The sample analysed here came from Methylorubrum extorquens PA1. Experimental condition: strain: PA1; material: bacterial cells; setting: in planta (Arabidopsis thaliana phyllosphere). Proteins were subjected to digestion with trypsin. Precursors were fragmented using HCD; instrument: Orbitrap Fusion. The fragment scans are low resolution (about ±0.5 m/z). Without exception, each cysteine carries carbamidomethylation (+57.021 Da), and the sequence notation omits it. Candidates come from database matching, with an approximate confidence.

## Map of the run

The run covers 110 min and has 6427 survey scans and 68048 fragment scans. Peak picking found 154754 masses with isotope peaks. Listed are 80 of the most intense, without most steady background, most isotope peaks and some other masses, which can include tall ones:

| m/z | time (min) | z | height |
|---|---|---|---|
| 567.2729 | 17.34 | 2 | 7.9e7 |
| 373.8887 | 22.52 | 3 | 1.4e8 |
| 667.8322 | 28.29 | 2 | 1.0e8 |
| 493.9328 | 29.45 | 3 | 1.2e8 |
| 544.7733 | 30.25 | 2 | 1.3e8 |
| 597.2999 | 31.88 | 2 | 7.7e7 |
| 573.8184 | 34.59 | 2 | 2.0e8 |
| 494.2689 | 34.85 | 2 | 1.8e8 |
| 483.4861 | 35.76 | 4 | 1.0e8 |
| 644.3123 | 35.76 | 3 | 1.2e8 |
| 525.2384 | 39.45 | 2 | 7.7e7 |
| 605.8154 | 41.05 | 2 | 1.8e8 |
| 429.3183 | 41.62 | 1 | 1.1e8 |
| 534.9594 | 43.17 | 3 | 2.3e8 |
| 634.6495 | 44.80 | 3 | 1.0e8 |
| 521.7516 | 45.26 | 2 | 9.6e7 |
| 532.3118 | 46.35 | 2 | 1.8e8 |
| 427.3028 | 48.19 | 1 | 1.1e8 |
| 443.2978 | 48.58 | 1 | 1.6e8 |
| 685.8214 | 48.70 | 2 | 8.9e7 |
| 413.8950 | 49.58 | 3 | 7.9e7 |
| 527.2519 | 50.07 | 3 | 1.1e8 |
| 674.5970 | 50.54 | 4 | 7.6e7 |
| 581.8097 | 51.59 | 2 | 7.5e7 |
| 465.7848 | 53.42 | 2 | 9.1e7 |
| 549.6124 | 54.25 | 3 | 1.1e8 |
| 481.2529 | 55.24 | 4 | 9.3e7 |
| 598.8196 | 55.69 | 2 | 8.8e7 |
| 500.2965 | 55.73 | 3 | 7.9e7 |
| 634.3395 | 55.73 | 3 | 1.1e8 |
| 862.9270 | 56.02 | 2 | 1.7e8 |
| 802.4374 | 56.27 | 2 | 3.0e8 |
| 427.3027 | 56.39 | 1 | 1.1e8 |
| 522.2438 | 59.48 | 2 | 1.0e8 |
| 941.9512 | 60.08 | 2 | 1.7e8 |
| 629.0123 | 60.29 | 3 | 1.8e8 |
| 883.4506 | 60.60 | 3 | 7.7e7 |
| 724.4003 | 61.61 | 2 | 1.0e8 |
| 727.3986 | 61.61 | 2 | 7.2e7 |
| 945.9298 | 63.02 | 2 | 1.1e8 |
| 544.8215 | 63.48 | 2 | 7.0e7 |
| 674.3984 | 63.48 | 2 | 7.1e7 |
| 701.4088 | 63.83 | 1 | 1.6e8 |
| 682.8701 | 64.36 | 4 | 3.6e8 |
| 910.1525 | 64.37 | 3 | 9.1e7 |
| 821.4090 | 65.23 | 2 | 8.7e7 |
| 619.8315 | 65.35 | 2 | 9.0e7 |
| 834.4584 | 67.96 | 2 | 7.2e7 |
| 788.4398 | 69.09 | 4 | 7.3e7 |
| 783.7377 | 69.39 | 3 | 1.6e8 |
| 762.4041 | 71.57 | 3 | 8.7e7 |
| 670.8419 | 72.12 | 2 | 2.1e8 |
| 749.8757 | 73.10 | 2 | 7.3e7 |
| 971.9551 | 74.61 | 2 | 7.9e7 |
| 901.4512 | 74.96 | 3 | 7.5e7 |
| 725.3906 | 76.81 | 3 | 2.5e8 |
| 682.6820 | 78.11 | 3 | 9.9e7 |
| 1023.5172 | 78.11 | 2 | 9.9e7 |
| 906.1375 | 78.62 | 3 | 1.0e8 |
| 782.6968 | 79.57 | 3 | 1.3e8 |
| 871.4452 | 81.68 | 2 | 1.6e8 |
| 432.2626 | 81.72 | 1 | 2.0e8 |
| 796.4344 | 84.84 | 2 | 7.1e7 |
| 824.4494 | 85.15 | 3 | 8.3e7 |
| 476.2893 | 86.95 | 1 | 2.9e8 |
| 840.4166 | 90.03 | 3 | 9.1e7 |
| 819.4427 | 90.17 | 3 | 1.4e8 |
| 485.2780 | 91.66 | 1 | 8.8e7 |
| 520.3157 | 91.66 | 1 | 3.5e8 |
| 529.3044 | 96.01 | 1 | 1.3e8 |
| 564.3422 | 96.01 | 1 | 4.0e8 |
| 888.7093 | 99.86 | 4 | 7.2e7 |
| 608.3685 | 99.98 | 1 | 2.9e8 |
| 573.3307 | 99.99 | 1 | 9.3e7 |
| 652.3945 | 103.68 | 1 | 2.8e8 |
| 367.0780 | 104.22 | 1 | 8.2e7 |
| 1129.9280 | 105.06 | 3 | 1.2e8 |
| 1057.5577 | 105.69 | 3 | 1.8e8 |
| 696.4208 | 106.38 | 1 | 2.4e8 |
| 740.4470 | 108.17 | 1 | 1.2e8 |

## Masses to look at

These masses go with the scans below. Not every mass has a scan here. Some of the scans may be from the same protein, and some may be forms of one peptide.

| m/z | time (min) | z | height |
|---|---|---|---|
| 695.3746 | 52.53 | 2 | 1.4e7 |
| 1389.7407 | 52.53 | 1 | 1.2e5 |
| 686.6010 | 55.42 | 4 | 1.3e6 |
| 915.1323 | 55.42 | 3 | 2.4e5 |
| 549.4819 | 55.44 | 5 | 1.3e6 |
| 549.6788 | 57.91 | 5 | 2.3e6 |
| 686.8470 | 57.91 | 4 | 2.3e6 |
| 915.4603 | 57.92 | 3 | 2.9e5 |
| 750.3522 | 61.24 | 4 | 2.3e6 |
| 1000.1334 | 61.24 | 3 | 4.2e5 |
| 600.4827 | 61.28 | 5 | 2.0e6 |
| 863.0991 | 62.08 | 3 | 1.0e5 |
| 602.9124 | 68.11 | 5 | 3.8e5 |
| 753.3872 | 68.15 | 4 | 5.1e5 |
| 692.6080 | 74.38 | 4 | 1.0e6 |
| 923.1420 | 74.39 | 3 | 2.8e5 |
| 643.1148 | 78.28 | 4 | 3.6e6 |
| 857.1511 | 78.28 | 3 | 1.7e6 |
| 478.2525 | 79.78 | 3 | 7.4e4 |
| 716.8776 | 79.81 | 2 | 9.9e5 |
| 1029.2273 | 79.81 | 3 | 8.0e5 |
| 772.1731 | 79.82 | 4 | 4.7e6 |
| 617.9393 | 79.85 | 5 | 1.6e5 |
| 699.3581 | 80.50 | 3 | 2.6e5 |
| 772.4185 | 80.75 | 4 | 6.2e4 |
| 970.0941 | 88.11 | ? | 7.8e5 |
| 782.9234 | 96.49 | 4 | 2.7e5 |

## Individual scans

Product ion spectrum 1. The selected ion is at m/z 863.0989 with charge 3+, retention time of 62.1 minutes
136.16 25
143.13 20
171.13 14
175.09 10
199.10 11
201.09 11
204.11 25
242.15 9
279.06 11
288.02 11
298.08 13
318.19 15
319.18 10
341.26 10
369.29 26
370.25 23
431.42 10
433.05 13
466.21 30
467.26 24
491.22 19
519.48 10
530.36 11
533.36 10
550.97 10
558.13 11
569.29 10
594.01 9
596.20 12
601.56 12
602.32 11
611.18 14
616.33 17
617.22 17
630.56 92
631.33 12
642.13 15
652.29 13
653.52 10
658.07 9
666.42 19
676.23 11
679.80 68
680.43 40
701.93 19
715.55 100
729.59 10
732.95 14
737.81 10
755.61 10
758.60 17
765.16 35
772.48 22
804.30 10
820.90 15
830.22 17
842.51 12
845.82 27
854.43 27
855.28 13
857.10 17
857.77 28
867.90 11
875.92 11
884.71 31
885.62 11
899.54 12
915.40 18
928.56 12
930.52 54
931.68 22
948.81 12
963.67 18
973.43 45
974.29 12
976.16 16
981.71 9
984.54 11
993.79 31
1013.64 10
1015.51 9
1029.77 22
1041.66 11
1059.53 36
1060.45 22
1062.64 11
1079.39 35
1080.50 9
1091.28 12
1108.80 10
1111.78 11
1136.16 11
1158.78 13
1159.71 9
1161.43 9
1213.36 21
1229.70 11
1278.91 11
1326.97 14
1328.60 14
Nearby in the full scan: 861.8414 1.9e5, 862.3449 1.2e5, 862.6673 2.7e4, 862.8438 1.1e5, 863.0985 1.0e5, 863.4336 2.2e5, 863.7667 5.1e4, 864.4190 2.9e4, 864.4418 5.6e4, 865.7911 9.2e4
Peaks accounted for: 204.11 = y2 +GK | 318.19 = y3 +N | 431.42 = y4 +I | 530.36 = y5 +V | 758.60 = y7 +DI | 930.52 = y9 +GD | 1158.78 = y11 +VE | 1229.70 = y12 +A | 1328.60 = y13 +V | 729.59 = y14²⁺ +E | 993.79 = y19²⁺ | 1111.78 = y21²⁺ +VH | 279.06 = b2 +YD | 630.56 = b11²⁺ | 679.80 = b12²⁺ +V | 715.55 = b13²⁺ +A | 915.40 = b17²⁺ | 973.43 = b18²⁺ +D | 1029.77 = b19²⁺ +I | 1079.39 = b20²⁺ +V | 765.16 = y15²⁺ or b14²⁺ | 1059.53 = y10 or b9 | 136.16 = imm Y | 931.68 = y9 M+1 | 1159.71 = y11 M+1
Best candidate: YDSVHGRFPAEVAVEGDDIVINGK
ID confidence: confident, 99%
Source protein: Glyceraldehyde-3-phosphate dehydrogenase (gapA, A0A1P8QU99, Methylorubrum extorquens)

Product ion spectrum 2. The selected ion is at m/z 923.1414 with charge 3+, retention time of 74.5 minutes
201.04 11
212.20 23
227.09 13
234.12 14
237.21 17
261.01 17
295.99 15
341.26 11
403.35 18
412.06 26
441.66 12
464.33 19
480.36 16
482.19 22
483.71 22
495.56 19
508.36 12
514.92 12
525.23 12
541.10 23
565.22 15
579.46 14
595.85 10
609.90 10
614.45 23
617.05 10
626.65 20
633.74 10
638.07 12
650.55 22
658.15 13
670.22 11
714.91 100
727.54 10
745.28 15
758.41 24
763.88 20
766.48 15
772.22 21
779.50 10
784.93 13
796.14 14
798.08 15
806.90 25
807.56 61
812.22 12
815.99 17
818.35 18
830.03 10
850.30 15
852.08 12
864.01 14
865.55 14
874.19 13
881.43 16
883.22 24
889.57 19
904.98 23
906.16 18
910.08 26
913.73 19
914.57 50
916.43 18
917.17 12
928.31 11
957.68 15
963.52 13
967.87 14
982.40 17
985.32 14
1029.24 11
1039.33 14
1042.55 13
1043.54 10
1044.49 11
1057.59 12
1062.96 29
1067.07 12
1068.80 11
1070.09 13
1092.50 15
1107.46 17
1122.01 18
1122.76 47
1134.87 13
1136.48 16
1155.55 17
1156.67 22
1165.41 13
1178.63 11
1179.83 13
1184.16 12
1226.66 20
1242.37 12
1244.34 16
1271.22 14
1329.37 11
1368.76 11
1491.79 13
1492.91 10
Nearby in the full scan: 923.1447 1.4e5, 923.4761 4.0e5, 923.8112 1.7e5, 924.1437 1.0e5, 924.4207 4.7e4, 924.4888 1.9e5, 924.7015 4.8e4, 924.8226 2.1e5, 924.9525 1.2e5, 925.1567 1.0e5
Peaks accounted for: 234.12 = y2 +SK | 482.19 = y4 +FT | 1042.55 = y9 | 1155.55 = y10 +L | 1226.66 = y11 +A | 1178.63 = y21²⁺ | 212.20 = b2 +NP | 525.23 = b5 +AEL | 1044.49 = b9 | 579.46 = b10²⁺ +L | 714.91 = b13²⁺ +GVD | 806.90 = b15²⁺ +IA | 928.31 = b17²⁺ +LE | 464.33 = y4-H2O | 1043.54 = y9 M+1
Best candidate: NPAELPHRELGVDIALECTGIFTSK
ID confidence: confident, 99%
Source protein: Glyceraldehyde-3-phosphate dehydrogenase (gapA, A0A1P8QU99, Methylorubrum extorquens)

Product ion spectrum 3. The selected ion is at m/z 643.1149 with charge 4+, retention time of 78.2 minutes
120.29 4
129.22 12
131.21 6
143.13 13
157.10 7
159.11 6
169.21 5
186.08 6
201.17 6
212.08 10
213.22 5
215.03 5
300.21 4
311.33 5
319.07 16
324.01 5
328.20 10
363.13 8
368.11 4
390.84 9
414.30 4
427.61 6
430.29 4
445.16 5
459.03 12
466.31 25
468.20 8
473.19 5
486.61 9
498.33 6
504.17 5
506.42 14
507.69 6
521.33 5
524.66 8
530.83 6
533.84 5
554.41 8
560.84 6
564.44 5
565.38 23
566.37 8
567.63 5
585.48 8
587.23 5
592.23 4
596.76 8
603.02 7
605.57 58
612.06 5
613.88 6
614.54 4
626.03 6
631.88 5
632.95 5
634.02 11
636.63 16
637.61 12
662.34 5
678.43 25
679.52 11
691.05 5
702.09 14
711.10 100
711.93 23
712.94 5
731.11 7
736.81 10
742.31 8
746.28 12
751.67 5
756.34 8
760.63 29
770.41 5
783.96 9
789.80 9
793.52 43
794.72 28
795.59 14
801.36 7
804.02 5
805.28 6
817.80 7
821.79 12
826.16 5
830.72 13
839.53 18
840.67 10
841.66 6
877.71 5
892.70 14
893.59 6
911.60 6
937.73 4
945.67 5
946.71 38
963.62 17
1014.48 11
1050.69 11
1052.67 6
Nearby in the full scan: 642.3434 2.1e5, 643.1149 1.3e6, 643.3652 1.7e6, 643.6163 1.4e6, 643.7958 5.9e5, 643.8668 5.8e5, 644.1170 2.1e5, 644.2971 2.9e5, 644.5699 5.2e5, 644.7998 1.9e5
Peaks accounted for: 466.31 = y4 | 565.38 = y5 +V | 678.43 = y6 +L | 793.52 = y7 +D | 963.62 = y9 +AV | 1050.69 = y10 +S | 186.08 = b2 +GK | 414.30 = b4 +LD | 506.42 = b10²⁺ | 605.57 = b12²⁺ +PT | 711.10 = b14²⁺ +PN | 760.63 = b15²⁺ +V | 804.02 = b16²⁺ +S | 839.53 = b17²⁺ +A | 946.71 = b19²⁺ +VD | 1052.67 = b21²⁺ +LV | 129.22 = y1-H2O | 201.17 = y2-NH3 | 830.72 = b17-H2O²⁺ | 702.09 = b14-H2O²⁺ or b21³⁺ | 566.37 = y5 M+1 | 679.52 = y6 M+1
Best candidate: GKLDGTAIRVPTPNVSAVDLVFTAK
ID confidence: confident, 99%
Source protein: Glyceraldehyde-3-phosphate dehydrogenase (gapA, A0A1P8QU99, Methylorubrum extorquens)

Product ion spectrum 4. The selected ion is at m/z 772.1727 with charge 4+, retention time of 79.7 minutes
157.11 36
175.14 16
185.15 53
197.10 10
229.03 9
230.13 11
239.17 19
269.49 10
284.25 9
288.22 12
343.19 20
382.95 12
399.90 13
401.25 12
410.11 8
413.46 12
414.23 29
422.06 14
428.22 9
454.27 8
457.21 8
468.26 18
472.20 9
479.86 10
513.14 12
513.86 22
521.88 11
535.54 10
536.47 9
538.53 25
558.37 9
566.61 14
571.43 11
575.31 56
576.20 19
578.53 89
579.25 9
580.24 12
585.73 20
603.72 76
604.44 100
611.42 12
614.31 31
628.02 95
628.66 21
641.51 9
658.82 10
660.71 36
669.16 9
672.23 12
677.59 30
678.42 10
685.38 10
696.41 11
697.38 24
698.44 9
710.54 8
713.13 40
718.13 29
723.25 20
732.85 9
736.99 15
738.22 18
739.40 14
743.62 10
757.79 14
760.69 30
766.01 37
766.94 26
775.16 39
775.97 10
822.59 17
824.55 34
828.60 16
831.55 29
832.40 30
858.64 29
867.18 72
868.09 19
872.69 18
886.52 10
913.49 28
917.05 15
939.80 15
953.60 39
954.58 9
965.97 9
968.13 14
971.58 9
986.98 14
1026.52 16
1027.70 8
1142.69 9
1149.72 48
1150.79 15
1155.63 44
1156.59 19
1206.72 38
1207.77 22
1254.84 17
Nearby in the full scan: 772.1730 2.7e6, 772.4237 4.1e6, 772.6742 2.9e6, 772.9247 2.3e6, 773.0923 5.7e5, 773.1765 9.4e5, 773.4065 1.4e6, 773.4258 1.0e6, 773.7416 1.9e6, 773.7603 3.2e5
Peaks accounted for: 175.14 = y1 +R | 288.22 = y2 +L | 401.25 = y3 +L | 538.53 = y4 +H | 824.55 = y7 +TNA | 953.60 = y8 +E | 1149.72 = y10 +PV | 575.31 = y10²⁺ | 1206.72 = y11 +G | 660.71 = y12²⁺ +L | 718.13 = y13²⁺ +D | 775.16 = y14²⁺ +N | 831.55 = y15²⁺ +I | 867.18 = y16²⁺ +A | 185.15 = b2 +AI | 284.25 = b3 +V | 697.38 = b7 | 399.90 = b8²⁺ +T | 913.49 = b9 +D | 1026.52 = b10 +I | 513.86 = b10²⁺ | 1155.63 = b11 +E | 628.02 = b12²⁺ +V | 677.59 = b13²⁺ +V | 713.13 = b14²⁺ +A | 760.69 = b15-H2O²⁺ | 157.11 = a2 or y1-H2O | 578.53 = b11²⁺ or y16³⁺ | 698.44 = b7 M+1 | 954.58 = y8 M+1 | 1027.70 = b10 M+1 | 1150.79 = y10 M+1 | 1156.59 = b11 M+1 | 1207.77 = y11 M+1
Best candidate: AIVEAGRTDIEVVAINDLGPVETNAHLLR
ID confidence: confident, 99%
Source protein: Glyceraldehyde-3-phosphate dehydrogenase (gapA, A0A1P8QU99, Methylorubrum extorquens)

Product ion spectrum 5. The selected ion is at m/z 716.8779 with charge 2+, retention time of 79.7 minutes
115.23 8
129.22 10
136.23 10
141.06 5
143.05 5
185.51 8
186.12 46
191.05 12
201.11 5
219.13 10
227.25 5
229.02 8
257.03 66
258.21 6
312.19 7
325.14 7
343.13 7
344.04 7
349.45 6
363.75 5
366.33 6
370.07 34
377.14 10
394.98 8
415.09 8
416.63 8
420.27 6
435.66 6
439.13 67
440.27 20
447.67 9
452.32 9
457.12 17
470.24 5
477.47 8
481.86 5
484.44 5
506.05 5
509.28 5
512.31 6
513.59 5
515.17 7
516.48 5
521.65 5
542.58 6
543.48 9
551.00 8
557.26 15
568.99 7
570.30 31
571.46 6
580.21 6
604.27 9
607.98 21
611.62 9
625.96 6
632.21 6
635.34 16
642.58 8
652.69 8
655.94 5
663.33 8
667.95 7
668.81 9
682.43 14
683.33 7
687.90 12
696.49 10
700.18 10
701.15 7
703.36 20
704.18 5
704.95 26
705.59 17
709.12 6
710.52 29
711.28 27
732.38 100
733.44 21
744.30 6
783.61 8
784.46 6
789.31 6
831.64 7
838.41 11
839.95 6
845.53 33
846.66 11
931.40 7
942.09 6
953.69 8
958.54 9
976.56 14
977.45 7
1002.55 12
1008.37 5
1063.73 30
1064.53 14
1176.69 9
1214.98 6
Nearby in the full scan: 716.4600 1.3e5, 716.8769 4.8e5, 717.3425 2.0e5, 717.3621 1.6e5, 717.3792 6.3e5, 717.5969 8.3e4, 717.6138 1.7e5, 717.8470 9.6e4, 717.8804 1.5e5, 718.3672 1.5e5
Peaks accounted for: 635.34 = y7 | 732.38 = y8 +P | 845.53 = y9 +I | 976.56 = y10 +M | 1176.69 = y12 +LS | 186.12 = b2 +[Carbamyl]-AA | 257.03 = b3 +A | 370.07 = b4 +L | 457.12 = b5 +S | 201.11 = y2-NH3 | 439.13 = b5-H2O | 570.30 = b6-H2O | 958.54 = y10-H2O or a10 | 440.27 = b5-H2O M+1 | 571.46 = b6-H2O M+1 | 733.44 = y8 M+1 | 846.66 = y9 M+1 | 977.45 = y10 M+1
Best candidate: [Carbamyl]-AAALSMIPTSTGAAK
ID confidence: fairly confident, 85%
Source protein: Glyceraldehyde-3-phosphate dehydrogenase (gapA, A0A1P8QU99, Methylorubrum extorquens)

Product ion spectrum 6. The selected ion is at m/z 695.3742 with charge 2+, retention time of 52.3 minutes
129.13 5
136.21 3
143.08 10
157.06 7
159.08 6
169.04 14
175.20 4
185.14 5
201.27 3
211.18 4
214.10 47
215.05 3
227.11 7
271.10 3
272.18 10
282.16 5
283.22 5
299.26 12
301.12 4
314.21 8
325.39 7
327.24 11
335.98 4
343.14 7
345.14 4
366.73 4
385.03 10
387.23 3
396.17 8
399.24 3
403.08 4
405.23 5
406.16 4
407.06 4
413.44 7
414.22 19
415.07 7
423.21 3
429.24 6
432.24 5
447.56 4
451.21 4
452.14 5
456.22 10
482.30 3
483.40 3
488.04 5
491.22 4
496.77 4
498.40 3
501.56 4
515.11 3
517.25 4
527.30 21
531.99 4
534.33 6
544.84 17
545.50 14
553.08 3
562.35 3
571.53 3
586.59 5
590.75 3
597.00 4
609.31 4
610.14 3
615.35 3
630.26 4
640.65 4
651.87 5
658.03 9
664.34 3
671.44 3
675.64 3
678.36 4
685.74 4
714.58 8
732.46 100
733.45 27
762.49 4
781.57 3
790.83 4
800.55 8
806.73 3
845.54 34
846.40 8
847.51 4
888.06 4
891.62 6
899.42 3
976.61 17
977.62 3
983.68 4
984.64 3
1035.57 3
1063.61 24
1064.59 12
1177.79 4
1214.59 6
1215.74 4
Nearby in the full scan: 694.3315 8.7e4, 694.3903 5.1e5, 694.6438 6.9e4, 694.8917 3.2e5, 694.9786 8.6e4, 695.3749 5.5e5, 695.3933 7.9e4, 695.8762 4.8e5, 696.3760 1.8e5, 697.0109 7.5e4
Relative to scan 5, the neutral mass is about 43.01 Da lighter. Shared peaks include that scan's y8, y9 and y10. Moved by the same mass: that scan's b2 to 143.08, b3 to 214.10, b4 to 327.24, b5 to 414.22.
Peaks accounted for: 534.33 = y6 | 732.46 = y8 +PT | 845.54 = y9 +I | 976.61 = y10 +M | 1063.61 = y11 +S | 143.08 = b2 +AA | 214.10 = b3 +A | 327.24 = b4 +L | 414.22 = b5 +S | 545.50 = b6 +M | 129.13 = y1-H2O | 272.18 = y3-NH3 | 429.24 = y5-H2O | 396.17 = b5-H2O | 527.30 = b6-H2O | 299.26 = a4 | 733.45 = y8 M+1 | 846.40 = y9 M+1 | 977.62 = y10 M+1 | 1064.59 = y11 M+1
Best candidate: AAALSMIPTSTGAAK
ID confidence: confident, 99%
Source protein: Glyceraldehyde-3-phosphate dehydrogenase (gapA, A0A1P8QU99, Methylorubrum extorquens)

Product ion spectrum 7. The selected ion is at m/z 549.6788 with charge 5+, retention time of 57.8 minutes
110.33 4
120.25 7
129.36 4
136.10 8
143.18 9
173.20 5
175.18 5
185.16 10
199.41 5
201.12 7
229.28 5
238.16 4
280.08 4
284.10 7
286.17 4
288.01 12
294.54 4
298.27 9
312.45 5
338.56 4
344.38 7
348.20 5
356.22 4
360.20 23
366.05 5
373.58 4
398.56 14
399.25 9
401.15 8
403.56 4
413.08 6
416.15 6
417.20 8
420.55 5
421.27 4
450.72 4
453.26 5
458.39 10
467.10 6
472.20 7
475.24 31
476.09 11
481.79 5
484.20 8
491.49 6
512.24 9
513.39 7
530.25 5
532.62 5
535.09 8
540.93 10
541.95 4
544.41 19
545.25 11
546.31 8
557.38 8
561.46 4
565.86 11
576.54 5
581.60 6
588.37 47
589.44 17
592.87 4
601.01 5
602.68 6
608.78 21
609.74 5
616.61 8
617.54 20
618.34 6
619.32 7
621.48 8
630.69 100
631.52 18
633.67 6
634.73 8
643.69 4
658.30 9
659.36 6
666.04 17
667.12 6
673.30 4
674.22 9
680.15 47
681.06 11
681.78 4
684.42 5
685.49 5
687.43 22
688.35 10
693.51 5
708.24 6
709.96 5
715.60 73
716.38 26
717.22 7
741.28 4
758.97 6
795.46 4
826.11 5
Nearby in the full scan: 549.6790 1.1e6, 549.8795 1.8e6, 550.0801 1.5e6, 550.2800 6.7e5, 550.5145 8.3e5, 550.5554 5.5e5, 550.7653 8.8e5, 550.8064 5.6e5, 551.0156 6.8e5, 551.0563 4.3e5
Compared with scan 1, the neutral mass is about 157.08 Da heavier. Recurring here: that scan's b11²⁺, b12²⁺ and b13²⁺. Shifted by that mass: scan 1's y3 to 475.24 (y4 here), y4 to 588.37 (y5 here), y5 to 687.43 (y6 here).
Peaks accounted for: 175.18 = y1 +R | 360.20 = y3 +GK | 475.24 = y4 +N[Deamidated] | 588.37 = y5 +I | 687.43 = y6 +V | 544.41 = y10²⁺ | 608.78 = y11²⁺ +E | 658.30 = y12²⁺ +V | 366.05 = b3 +YDS | 565.86 = b10²⁺ | 630.69 = b11²⁺ +E | 680.15 = b12²⁺ +V | 715.60 = b13²⁺ +A | 136.10 = imm Y | 476.09 = y4 M+1 | 589.44 = y5 M+1 | 688.35 = y6 M+1
Best candidate: YDSVHGRFPAEVAVEGDDIVIN[Deamidated]GKR
ID confidence: confident, 99%
Source protein: Glyceraldehyde-3-phosphate dehydrogenase (gapA, A0A1P8QU99, Methylorubrum extorquens)

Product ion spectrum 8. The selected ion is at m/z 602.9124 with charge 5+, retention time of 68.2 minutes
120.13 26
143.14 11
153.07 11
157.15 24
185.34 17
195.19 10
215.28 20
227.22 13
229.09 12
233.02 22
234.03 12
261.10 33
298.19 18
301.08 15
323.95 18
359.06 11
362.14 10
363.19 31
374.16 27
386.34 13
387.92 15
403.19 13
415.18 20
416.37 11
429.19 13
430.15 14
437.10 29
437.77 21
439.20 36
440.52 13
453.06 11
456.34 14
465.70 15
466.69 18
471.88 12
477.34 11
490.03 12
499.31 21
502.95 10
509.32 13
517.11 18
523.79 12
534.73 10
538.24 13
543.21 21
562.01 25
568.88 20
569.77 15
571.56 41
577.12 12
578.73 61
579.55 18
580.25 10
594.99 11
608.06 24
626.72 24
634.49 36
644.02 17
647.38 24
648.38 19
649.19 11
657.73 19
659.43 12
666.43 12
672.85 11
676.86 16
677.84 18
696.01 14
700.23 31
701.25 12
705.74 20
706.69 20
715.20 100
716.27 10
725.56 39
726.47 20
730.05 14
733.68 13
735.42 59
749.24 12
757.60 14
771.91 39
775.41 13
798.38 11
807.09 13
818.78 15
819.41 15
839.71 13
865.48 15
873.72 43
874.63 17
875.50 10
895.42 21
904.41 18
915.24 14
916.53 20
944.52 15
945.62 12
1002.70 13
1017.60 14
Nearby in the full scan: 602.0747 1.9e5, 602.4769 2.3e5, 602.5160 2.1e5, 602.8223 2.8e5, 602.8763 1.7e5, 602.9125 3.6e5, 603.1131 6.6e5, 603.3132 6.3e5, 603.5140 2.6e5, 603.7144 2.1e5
Against scan 2, this peptide measures about 243.12 Da heavier. Shared peaks include that scan's b13²⁺ and b15²⁺. Moved by the same mass: scan 2's y2 to 477.34 (y4 here), y4 to 725.56 (y6 here).
Peaks accounted for: 477.34 = y4 | 725.56 = y6 +FT | 895.42 = y8 +GI | 735.42 = y13²⁺ | 608.06 = b11²⁺ | 657.73 = b12²⁺ +V | 715.20 = b13²⁺ +D | 807.09 = b15²⁺ +IA | 578.73 = y5 or y10²⁺ | 120.13 = imm F | 726.47 = y6 M+1
Best candidate: NPAELPHRELGVDIALECTGIFTSKDK
ID confidence: fairly confident, 85%
Source protein: Glyceraldehyde-3-phosphate dehydrogenase (gapA, A0A1P8QU99, Methylorubrum extorquens)

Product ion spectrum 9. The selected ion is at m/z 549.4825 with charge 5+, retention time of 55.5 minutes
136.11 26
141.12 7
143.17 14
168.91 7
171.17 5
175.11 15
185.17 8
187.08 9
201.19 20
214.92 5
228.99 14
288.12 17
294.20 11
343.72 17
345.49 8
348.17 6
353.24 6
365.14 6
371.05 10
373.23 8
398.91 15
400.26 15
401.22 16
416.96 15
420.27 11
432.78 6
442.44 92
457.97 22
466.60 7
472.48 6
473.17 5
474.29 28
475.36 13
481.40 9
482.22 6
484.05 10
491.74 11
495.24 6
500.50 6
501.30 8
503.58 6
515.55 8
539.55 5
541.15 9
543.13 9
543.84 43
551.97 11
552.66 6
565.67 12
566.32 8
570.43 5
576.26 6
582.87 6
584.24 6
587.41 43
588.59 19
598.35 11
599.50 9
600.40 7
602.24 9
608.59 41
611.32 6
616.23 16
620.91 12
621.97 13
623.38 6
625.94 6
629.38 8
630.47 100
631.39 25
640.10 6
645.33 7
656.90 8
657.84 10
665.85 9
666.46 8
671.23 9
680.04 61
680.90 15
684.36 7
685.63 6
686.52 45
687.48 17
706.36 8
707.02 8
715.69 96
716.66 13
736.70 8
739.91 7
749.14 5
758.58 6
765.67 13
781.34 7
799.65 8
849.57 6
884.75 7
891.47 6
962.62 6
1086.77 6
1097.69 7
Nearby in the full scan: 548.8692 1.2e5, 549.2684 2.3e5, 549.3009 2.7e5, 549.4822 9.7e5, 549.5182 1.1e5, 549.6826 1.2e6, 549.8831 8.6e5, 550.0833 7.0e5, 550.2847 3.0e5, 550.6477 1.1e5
Against scan 7, the neutral mass is about 0.98 Da lighter. Recurring here: that scan's b11²⁺, b12²⁺, b13²⁺, y1, y11²⁺ and y12²⁺.
Peaks accounted for: 175.11 = y1 +R | 474.29 = y4 +NGK | 587.41 = y5 +I | 294.20 = y5²⁺ | 686.52 = y6 +V | 343.72 = y6²⁺ | 799.65 = y7 +I | 400.26 = y7²⁺ | 457.97 = y8²⁺ +D | 1086.77 = y10 +GD | 543.84 = y10²⁺ | 608.59 = y11²⁺ +E | 657.84 = y12²⁺ +V | 891.47 = y17²⁺ | 602.24 = b5 | 962.62 = b8 +GRF | 630.47 = b11²⁺ +PAE | 680.04 = b12²⁺ +V | 715.69 = b13²⁺ +A | 348.17 = b3-H2O | 584.24 = b5-H2O | 706.36 = b13-H2O²⁺ | 136.11 = imm Y | 588.59 = y5 M+1 | 687.48 = y6 M+1
Best candidate: YDSVHGRFPAEVAVEGDDIVINGKR
ID confidence: confident, 99%
Source protein: Glyceraldehyde-3-phosphate dehydrogenase (gapA, A0A1P8QU99, Methylorubrum extorquens)

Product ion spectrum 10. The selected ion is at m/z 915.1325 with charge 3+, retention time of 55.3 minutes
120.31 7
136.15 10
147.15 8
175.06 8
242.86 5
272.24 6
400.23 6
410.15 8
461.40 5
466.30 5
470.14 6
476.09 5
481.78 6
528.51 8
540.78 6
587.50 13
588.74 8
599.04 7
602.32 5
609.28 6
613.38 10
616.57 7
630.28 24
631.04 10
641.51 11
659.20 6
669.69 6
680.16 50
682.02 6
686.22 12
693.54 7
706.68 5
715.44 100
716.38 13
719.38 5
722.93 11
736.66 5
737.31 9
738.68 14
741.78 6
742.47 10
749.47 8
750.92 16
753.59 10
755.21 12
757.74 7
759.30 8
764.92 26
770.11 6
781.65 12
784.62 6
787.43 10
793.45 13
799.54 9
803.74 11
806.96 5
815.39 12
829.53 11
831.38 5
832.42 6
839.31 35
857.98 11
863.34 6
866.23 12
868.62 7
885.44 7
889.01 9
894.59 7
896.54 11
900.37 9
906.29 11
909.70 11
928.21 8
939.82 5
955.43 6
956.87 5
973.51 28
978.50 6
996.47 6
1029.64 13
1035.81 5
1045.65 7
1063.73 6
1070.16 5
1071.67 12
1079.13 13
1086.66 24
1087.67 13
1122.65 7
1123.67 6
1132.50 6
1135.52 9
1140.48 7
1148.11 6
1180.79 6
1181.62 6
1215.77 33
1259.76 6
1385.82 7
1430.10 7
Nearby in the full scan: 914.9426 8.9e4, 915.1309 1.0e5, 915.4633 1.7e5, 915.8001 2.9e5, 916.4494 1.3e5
Same neutral mass as scan 9, in a different charge state and at about the same time. Shared peaks include that scan's b5, b11²⁺, b12²⁺, b13²⁺, y1, y5, y7 and y10.
Peaks accounted for: 175.06 = y1 +R | 587.50 = y5 | 799.54 = y7 +IV | 1029.64 = y9 +DD | 1086.66 = y10 +G | 1215.77 = y11 +E | 1385.82 = y13 +AV | 693.54 = y13²⁺ | 1071.67 = y20²⁺ | 602.32 = b5 | 659.20 = b6 +G | 815.39 = b7 +R | 481.78 = b8²⁺ +F | 1259.76 = b11 +PAE | 630.28 = b11²⁺ | 680.16 = b12²⁺ +V | 715.44 = b13²⁺ +A | 764.92 = b14²⁺ +V | 829.53 = b15²⁺ +E | 857.98 = b16²⁺ +G | 1079.13 = b20²⁺ | 1135.52 = b21²⁺ +I | 781.65 = y7-H2O | 896.54 = y8-H2O | 787.43 = a7 | 120.31 = imm F | 136.15 = imm Y | 1087.67 = y10 M+1
Best candidate: YDSVHGRFPAEVAVEGDDIVINGKR
ID confidence: confident, 99%
Source protein: Glyceraldehyde-3-phosphate dehydrogenase (gapA, A0A1P8QU99, Methylorubrum extorquens)

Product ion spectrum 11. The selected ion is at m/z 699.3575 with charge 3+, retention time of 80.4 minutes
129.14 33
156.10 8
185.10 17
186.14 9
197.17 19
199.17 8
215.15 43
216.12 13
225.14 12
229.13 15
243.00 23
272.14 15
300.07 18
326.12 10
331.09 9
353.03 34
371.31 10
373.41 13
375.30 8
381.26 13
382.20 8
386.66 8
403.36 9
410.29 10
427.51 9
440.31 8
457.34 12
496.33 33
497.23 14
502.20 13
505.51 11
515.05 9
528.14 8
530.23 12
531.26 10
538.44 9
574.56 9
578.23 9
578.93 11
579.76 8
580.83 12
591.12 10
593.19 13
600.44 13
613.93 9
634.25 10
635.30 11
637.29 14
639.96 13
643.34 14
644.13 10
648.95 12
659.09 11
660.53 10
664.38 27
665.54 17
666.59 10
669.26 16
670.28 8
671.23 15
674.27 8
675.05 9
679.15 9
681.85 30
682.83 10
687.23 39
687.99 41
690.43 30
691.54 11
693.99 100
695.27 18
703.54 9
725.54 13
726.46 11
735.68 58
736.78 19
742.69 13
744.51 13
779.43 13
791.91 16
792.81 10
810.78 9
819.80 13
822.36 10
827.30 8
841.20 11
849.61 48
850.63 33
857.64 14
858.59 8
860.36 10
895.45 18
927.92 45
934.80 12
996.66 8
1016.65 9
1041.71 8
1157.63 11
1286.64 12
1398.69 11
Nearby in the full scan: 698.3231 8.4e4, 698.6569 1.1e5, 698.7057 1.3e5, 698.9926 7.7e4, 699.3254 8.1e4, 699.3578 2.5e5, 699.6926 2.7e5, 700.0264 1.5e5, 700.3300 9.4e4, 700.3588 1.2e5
Peaks accounted for: 578.23 = y5 | 895.45 = y8 +GIF | 996.66 = y9 +T | 578.93 = y10²⁺ +C | 643.34 = y11²⁺ +E | 1398.69 = y12 +L | 735.68 = y13²⁺ +A | 791.91 = y14²⁺ +I | 849.61 = y15²⁺ +D | 927.92 = y17²⁺ +GV | 243.00 = b2 +EL | 300.07 = b3 +G | 129.14 = y1-H2O | 225.14 = b2-H2O | 215.15 = a2 | 272.14 = a3
Best candidate: ELGVDIALECTGIFTSKDK
ID confidence: confident, 99%
Source protein: Glyceraldehyde-3-phosphate dehydrogenase (gapA, A0A1P8QU99, Methylorubrum extorquens)

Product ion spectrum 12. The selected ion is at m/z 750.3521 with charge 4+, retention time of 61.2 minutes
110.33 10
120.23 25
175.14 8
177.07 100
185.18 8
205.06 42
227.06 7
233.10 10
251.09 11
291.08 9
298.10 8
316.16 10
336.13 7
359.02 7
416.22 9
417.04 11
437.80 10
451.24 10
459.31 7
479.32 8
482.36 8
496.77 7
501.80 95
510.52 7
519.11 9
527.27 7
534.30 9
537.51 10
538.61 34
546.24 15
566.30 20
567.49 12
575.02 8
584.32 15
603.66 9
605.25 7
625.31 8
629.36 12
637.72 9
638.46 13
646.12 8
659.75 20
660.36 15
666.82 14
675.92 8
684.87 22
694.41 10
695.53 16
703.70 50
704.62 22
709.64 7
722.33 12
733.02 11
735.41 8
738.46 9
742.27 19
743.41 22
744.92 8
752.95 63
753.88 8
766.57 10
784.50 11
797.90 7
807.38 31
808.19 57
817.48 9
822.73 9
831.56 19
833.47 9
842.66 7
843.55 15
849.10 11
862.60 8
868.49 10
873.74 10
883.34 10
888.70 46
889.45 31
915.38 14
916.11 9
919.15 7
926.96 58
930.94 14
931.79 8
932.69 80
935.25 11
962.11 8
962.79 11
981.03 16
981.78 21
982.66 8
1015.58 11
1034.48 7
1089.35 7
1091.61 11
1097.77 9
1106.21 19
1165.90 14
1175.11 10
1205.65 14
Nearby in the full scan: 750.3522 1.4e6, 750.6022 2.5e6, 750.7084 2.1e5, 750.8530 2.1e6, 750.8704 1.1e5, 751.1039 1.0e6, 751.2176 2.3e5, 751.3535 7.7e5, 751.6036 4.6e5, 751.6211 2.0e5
Peaks accounted for: 175.14 = y1 +R | 451.24 = y3 +LY | 566.30 = y4 +D | 694.41 = y5 +K | 831.56 = y6 +H | 1205.65 = y9 +DQM | 703.70 = y11²⁺ +SL | 501.80 = y12³⁺ +P | 873.74 = y14²⁺ +DQ | 981.03 = y16²⁺ +TN | 1106.21 = y18²⁺ +SY | 205.06 = b2 +GF | 336.13 = b3 +M | 684.87 = b12²⁺ | 177.07 = a2 | 888.70 = y22³⁺ or b16-H2O²⁺ | 120.23 = imm F
Best candidate: GFMTTIHSYTNDQPSLDQMHKDLYR
ID confidence: confident, 99%
Source protein: Glyceraldehyde-3-phosphate dehydrogenase (gapA, A0A1P8QU99, Methylorubrum extorquens)

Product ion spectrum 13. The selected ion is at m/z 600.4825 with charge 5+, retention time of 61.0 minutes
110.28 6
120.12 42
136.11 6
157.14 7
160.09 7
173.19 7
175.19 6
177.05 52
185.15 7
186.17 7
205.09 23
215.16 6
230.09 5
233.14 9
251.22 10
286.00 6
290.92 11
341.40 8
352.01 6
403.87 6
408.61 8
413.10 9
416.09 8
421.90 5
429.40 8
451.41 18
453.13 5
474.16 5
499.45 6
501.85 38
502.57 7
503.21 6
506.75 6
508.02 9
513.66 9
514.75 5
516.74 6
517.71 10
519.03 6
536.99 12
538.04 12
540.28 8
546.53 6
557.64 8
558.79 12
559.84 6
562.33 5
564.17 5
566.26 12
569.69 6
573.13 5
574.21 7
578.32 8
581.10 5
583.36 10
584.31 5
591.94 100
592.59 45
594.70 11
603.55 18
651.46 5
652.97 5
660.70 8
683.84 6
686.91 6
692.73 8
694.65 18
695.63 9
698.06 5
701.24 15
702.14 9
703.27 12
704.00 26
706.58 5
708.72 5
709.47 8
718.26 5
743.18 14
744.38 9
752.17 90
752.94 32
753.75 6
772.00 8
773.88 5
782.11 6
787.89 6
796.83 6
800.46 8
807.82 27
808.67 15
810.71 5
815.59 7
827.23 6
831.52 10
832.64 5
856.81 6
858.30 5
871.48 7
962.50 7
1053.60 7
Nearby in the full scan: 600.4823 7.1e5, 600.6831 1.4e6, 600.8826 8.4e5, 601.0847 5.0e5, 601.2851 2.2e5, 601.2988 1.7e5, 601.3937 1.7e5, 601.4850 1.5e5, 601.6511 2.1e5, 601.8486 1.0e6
The same neutral mass as scan 12, in a different charge state and at about the same time. The peaks in common include that scan's b2, y1, y3, y4, y6 and y12³⁺.
Peaks accounted for: 175.19 = y1 +R | 451.41 = y3 +LY | 566.26 = y4 +D | 831.52 = y6 +HK | 962.50 = y7 +M | 603.55 = y9²⁺ +DQ | 752.17 = y12²⁺ +PSL | 501.85 = y12³⁺ | 205.09 = b2 +GF | 651.46 = b6 | 177.05 = a2 | 120.12 = imm F | 136.11 = imm Y | 832.64 = y6 M+1
Best candidate: GFMTTIHSYTNDQPSLDQMHKDLYR
ID confidence: confident, 99%
Source protein: Glyceraldehyde-3-phosphate dehydrogenase (gapA, A0A1P8QU99, Methylorubrum extorquens)

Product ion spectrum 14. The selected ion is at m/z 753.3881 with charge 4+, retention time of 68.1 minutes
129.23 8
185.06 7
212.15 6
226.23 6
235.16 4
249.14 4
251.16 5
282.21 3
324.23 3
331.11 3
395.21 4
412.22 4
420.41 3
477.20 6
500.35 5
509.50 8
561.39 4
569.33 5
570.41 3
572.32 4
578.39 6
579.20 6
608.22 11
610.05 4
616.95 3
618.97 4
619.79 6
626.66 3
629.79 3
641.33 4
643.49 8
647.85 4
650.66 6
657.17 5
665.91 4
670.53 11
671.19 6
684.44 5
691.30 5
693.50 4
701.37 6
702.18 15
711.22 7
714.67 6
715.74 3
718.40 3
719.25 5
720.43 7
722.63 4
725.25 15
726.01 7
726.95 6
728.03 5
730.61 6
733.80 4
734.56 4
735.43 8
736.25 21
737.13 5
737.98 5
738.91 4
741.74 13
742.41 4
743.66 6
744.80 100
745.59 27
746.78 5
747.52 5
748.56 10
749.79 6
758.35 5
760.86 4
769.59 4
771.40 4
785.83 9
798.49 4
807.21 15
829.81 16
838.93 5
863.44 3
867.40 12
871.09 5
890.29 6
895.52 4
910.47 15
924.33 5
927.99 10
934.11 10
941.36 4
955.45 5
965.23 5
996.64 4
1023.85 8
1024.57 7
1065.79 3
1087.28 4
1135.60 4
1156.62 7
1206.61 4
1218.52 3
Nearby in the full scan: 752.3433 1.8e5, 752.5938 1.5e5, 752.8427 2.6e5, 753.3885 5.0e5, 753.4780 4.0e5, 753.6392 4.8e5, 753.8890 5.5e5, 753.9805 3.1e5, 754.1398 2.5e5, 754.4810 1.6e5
The same neutral mass as scan 8, at another charge and at about the same time. Shared peaks include that scan's b11²⁺, b15²⁺, y8 and y13²⁺.
Peaks accounted for: 578.39 = y5 | 895.52 = y8 +GIF | 996.64 = y9 +T | 1156.62 = y10 +C | 643.49 = y11²⁺ +E | 735.43 = y13²⁺ +AL | 829.81 = y22³⁺ | 867.40 = y23³⁺ +L | 910.47 = y24³⁺ +E | 934.11 = y25³⁺ +A | 212.15 = b2 +NP | 412.22 = b4 +AE | 608.22 = b11²⁺ | 807.21 = b15²⁺ | 129.23 = y1-H2O | 725.25 = y6 or b20³⁺
Best candidate: NPAELPHRELGVDIALECTGIFTSKDK
ID confidence: confident, 99%
Source protein: Glyceraldehyde-3-phosphate dehydrogenase (gapA, A0A1P8QU99, Methylorubrum extorquens)

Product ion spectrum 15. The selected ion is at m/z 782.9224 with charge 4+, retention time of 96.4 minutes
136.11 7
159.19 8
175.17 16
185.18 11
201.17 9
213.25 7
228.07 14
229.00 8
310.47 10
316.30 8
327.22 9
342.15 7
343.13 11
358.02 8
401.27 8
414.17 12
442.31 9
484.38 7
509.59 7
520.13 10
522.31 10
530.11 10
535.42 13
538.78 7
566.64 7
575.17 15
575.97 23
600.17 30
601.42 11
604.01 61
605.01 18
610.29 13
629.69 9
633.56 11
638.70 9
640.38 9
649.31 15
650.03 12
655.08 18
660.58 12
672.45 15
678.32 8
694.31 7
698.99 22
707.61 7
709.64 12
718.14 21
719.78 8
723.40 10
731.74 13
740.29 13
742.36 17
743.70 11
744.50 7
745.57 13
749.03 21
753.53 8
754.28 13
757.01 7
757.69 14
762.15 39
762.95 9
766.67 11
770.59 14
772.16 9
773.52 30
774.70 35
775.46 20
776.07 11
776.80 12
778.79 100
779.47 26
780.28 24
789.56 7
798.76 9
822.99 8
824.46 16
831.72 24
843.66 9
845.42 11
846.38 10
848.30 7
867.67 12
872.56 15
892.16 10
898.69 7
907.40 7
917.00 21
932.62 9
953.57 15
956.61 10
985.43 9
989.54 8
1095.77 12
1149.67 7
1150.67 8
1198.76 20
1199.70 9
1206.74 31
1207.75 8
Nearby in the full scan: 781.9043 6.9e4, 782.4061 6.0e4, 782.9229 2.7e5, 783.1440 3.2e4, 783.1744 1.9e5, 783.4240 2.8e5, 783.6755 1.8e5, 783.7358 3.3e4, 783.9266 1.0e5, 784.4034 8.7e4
Compared with scan 4, this peptide measures about 43.00 Da heavier. Recurring here: that scan's y7, y8, y10, y11, y12²⁺, y13²⁺, y14²⁺ and y15²⁺. Shifted by that mass, divided by the ion's charge: that scan's b2 to 228.07, b3 to 327.22, b7 to 740.29, b9 to 956.61, b10²⁺ to 535.42.
Peaks accounted for: 175.17 = y1 +R | 401.27 = y3 +LL | 723.40 = y6 +NAH | 824.46 = y7 +T | 953.57 = y8 +E | 1149.67 = y10 +PV | 1206.74 = y11 +G | 604.01 = y11²⁺ | 660.58 = y12²⁺ +L | 718.14 = y13²⁺ +D | 774.70 = y14²⁺ +N | 831.72 = y15²⁺ +I | 892.16 = y25³⁺ | 228.07 = b2 +[Carbamyl]-AI | 327.22 = b3 +V | 740.29 = b7 | 956.61 = b9 +TD | 535.42 = b10²⁺ +I | 1198.76 = b11 +E | 698.99 = b13²⁺ +VV | 848.30 = b16²⁺ +AIN | 778.79 = prec-H2O⁴⁺ | 1199.70 = b11 M+1 | 1207.75 = y11 M+1
Best candidate: [Carbamyl]-AIVEAGRTDIEVVAINDLGPVETNAHLLR
ID confidence: leaning, 75%
Source protein: Glyceraldehyde-3-phosphate dehydrogenase (gapA, A0A1P8QU99, Methylorubrum extorquens), if the peptide is right

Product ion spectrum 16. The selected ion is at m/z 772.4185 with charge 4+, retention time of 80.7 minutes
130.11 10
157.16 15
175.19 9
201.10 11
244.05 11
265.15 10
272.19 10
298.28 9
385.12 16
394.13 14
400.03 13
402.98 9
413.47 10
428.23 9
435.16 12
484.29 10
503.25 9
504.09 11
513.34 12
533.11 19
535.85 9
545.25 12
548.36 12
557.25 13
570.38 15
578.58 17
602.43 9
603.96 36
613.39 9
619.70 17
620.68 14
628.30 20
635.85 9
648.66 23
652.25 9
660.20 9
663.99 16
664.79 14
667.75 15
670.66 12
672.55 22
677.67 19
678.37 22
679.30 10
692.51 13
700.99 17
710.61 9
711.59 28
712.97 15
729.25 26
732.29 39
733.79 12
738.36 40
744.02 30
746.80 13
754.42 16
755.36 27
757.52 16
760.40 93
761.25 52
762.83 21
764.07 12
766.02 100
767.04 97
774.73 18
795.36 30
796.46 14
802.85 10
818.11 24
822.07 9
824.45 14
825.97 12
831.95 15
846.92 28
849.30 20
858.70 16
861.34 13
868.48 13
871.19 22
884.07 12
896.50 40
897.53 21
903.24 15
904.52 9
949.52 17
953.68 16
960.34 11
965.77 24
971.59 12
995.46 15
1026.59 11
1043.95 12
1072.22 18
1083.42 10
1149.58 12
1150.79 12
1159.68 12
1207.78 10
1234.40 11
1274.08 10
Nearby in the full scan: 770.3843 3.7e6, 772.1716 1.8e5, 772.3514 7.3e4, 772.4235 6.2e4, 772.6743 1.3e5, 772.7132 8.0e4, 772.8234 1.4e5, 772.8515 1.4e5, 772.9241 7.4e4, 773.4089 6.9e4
Relative to scan 4, this peptide measures about 0.98 Da heavier. Shared peaks include scan 4's b10, b13²⁺, b14²⁺, y1, y7, y8, y10 and y15²⁺.
Peaks accounted for: 175.19 = y1 +R | 824.45 = y7 | 953.68 = y8 +E | 1149.58 = y10 +PV | 603.96 = y11²⁺ +G | 831.95 = y15²⁺ | 484.29 = b5 | 1026.59 = b10 | 677.67 = b13²⁺ +EVV | 712.97 = b14²⁺ +A | 760.40 = b15-H2O²⁺ | 157.16 = a2 or y1-H2O | 896.50 = b26³⁺ or b9-NH3
Best candidate: AIVEAGRTDIEVVAIN[Deamidated]DLGPVETNAHLLR
ID confidence: leaning, 70%
Source protein: Glyceraldehyde-3-phosphate dehydrogenase (gapA, A0A1P8QU99, Methylorubrum extorquens), if the peptide is right

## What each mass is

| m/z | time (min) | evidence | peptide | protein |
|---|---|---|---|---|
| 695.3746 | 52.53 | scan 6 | AAALSMIPTSTGAAK | gapA |
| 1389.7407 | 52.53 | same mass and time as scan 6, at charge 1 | AAALSMIPTSTGAAK | gapA |
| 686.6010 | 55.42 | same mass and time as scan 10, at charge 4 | YDSVHGRFPAEVAVEGDDIVINGKR | gapA |
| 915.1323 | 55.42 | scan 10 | YDSVHGRFPAEVAVEGDDIVINGKR | gapA |
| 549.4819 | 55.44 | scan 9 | YDSVHGRFPAEVAVEGDDIVINGKR | gapA |
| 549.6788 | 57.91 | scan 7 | YDSVHGRFPAEVAVEGDDIVIN[Deamidated]GKR | gapA |
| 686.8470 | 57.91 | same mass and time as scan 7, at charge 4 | YDSVHGRFPAEVAVEGDDIVIN[Deamidated]GKR | gapA |
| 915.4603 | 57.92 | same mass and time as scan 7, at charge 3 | YDSVHGRFPAEVAVEGDDIVIN[Deamidated]GKR | gapA |
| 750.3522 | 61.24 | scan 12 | GFMTTIHSYTNDQPSLDQMHKDLYR | gapA |
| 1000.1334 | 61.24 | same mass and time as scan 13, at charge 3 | GFMTTIHSYTNDQPSLDQMHKDLYR | gapA |
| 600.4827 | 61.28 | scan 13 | GFMTTIHSYTNDQPSLDQMHKDLYR | gapA |
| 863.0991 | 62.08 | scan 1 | YDSVHGRFPAEVAVEGDDIVINGK | gapA |
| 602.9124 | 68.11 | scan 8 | NPAELPHRELGVDIALECTGIFTSKDK | gapA |
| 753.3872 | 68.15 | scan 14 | NPAELPHRELGVDIALECTGIFTSKDK | gapA |
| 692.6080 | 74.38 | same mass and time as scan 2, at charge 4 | NPAELPHRELGVDIALECTGIFTSK | gapA |
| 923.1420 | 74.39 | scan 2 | NPAELPHRELGVDIALECTGIFTSK | gapA |
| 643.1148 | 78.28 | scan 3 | GKLDGTAIRVPTPNVSAVDLVFTAK | gapA |
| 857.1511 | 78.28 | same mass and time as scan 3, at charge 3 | GKLDGTAIRVPTPNVSAVDLVFTAK | gapA |
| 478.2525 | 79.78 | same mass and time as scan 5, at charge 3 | [Carbamyl]-AAALSMIPTSTGAAK | gapA |
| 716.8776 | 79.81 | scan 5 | [Carbamyl]-AAALSMIPTSTGAAK | gapA |
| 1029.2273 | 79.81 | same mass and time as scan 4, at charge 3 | AIVEAGRTDIEVVAINDLGPVETNAHLLR | gapA |
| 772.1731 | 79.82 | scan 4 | AIVEAGRTDIEVVAINDLGPVETNAHLLR | gapA |
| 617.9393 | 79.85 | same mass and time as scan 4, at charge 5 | AIVEAGRTDIEVVAINDLGPVETNAHLLR | gapA |
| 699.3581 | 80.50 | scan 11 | ELGVDIALECTGIFTSKDK | gapA |
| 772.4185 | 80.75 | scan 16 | AIVEAGRTDIEVVAIN[Deamidated]DLGPVETNAHLLR (uncertain) | gapA, if the peptide is right |
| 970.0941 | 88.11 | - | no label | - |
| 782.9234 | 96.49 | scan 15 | [Carbamyl]-AIVEAGRTDIEVVAINDLGPVETNAHLLR (uncertain) | gapA, if the peptide is right |

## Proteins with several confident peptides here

- Scans 1, 2, 3, 4, 5, 6, 7, 8, 9, 10, 11, 12, 13 and 14: 9 peptides of Glyceraldehyde-3-phosphate dehydrogenase (gapA, A0A1P8QU99, Methylorubrum extorquens). These scans cover residues 20-73, 81-107, 174-198, 201-215 and 226-250 of its 335 residues. Scans 15 and 16 may belong here too.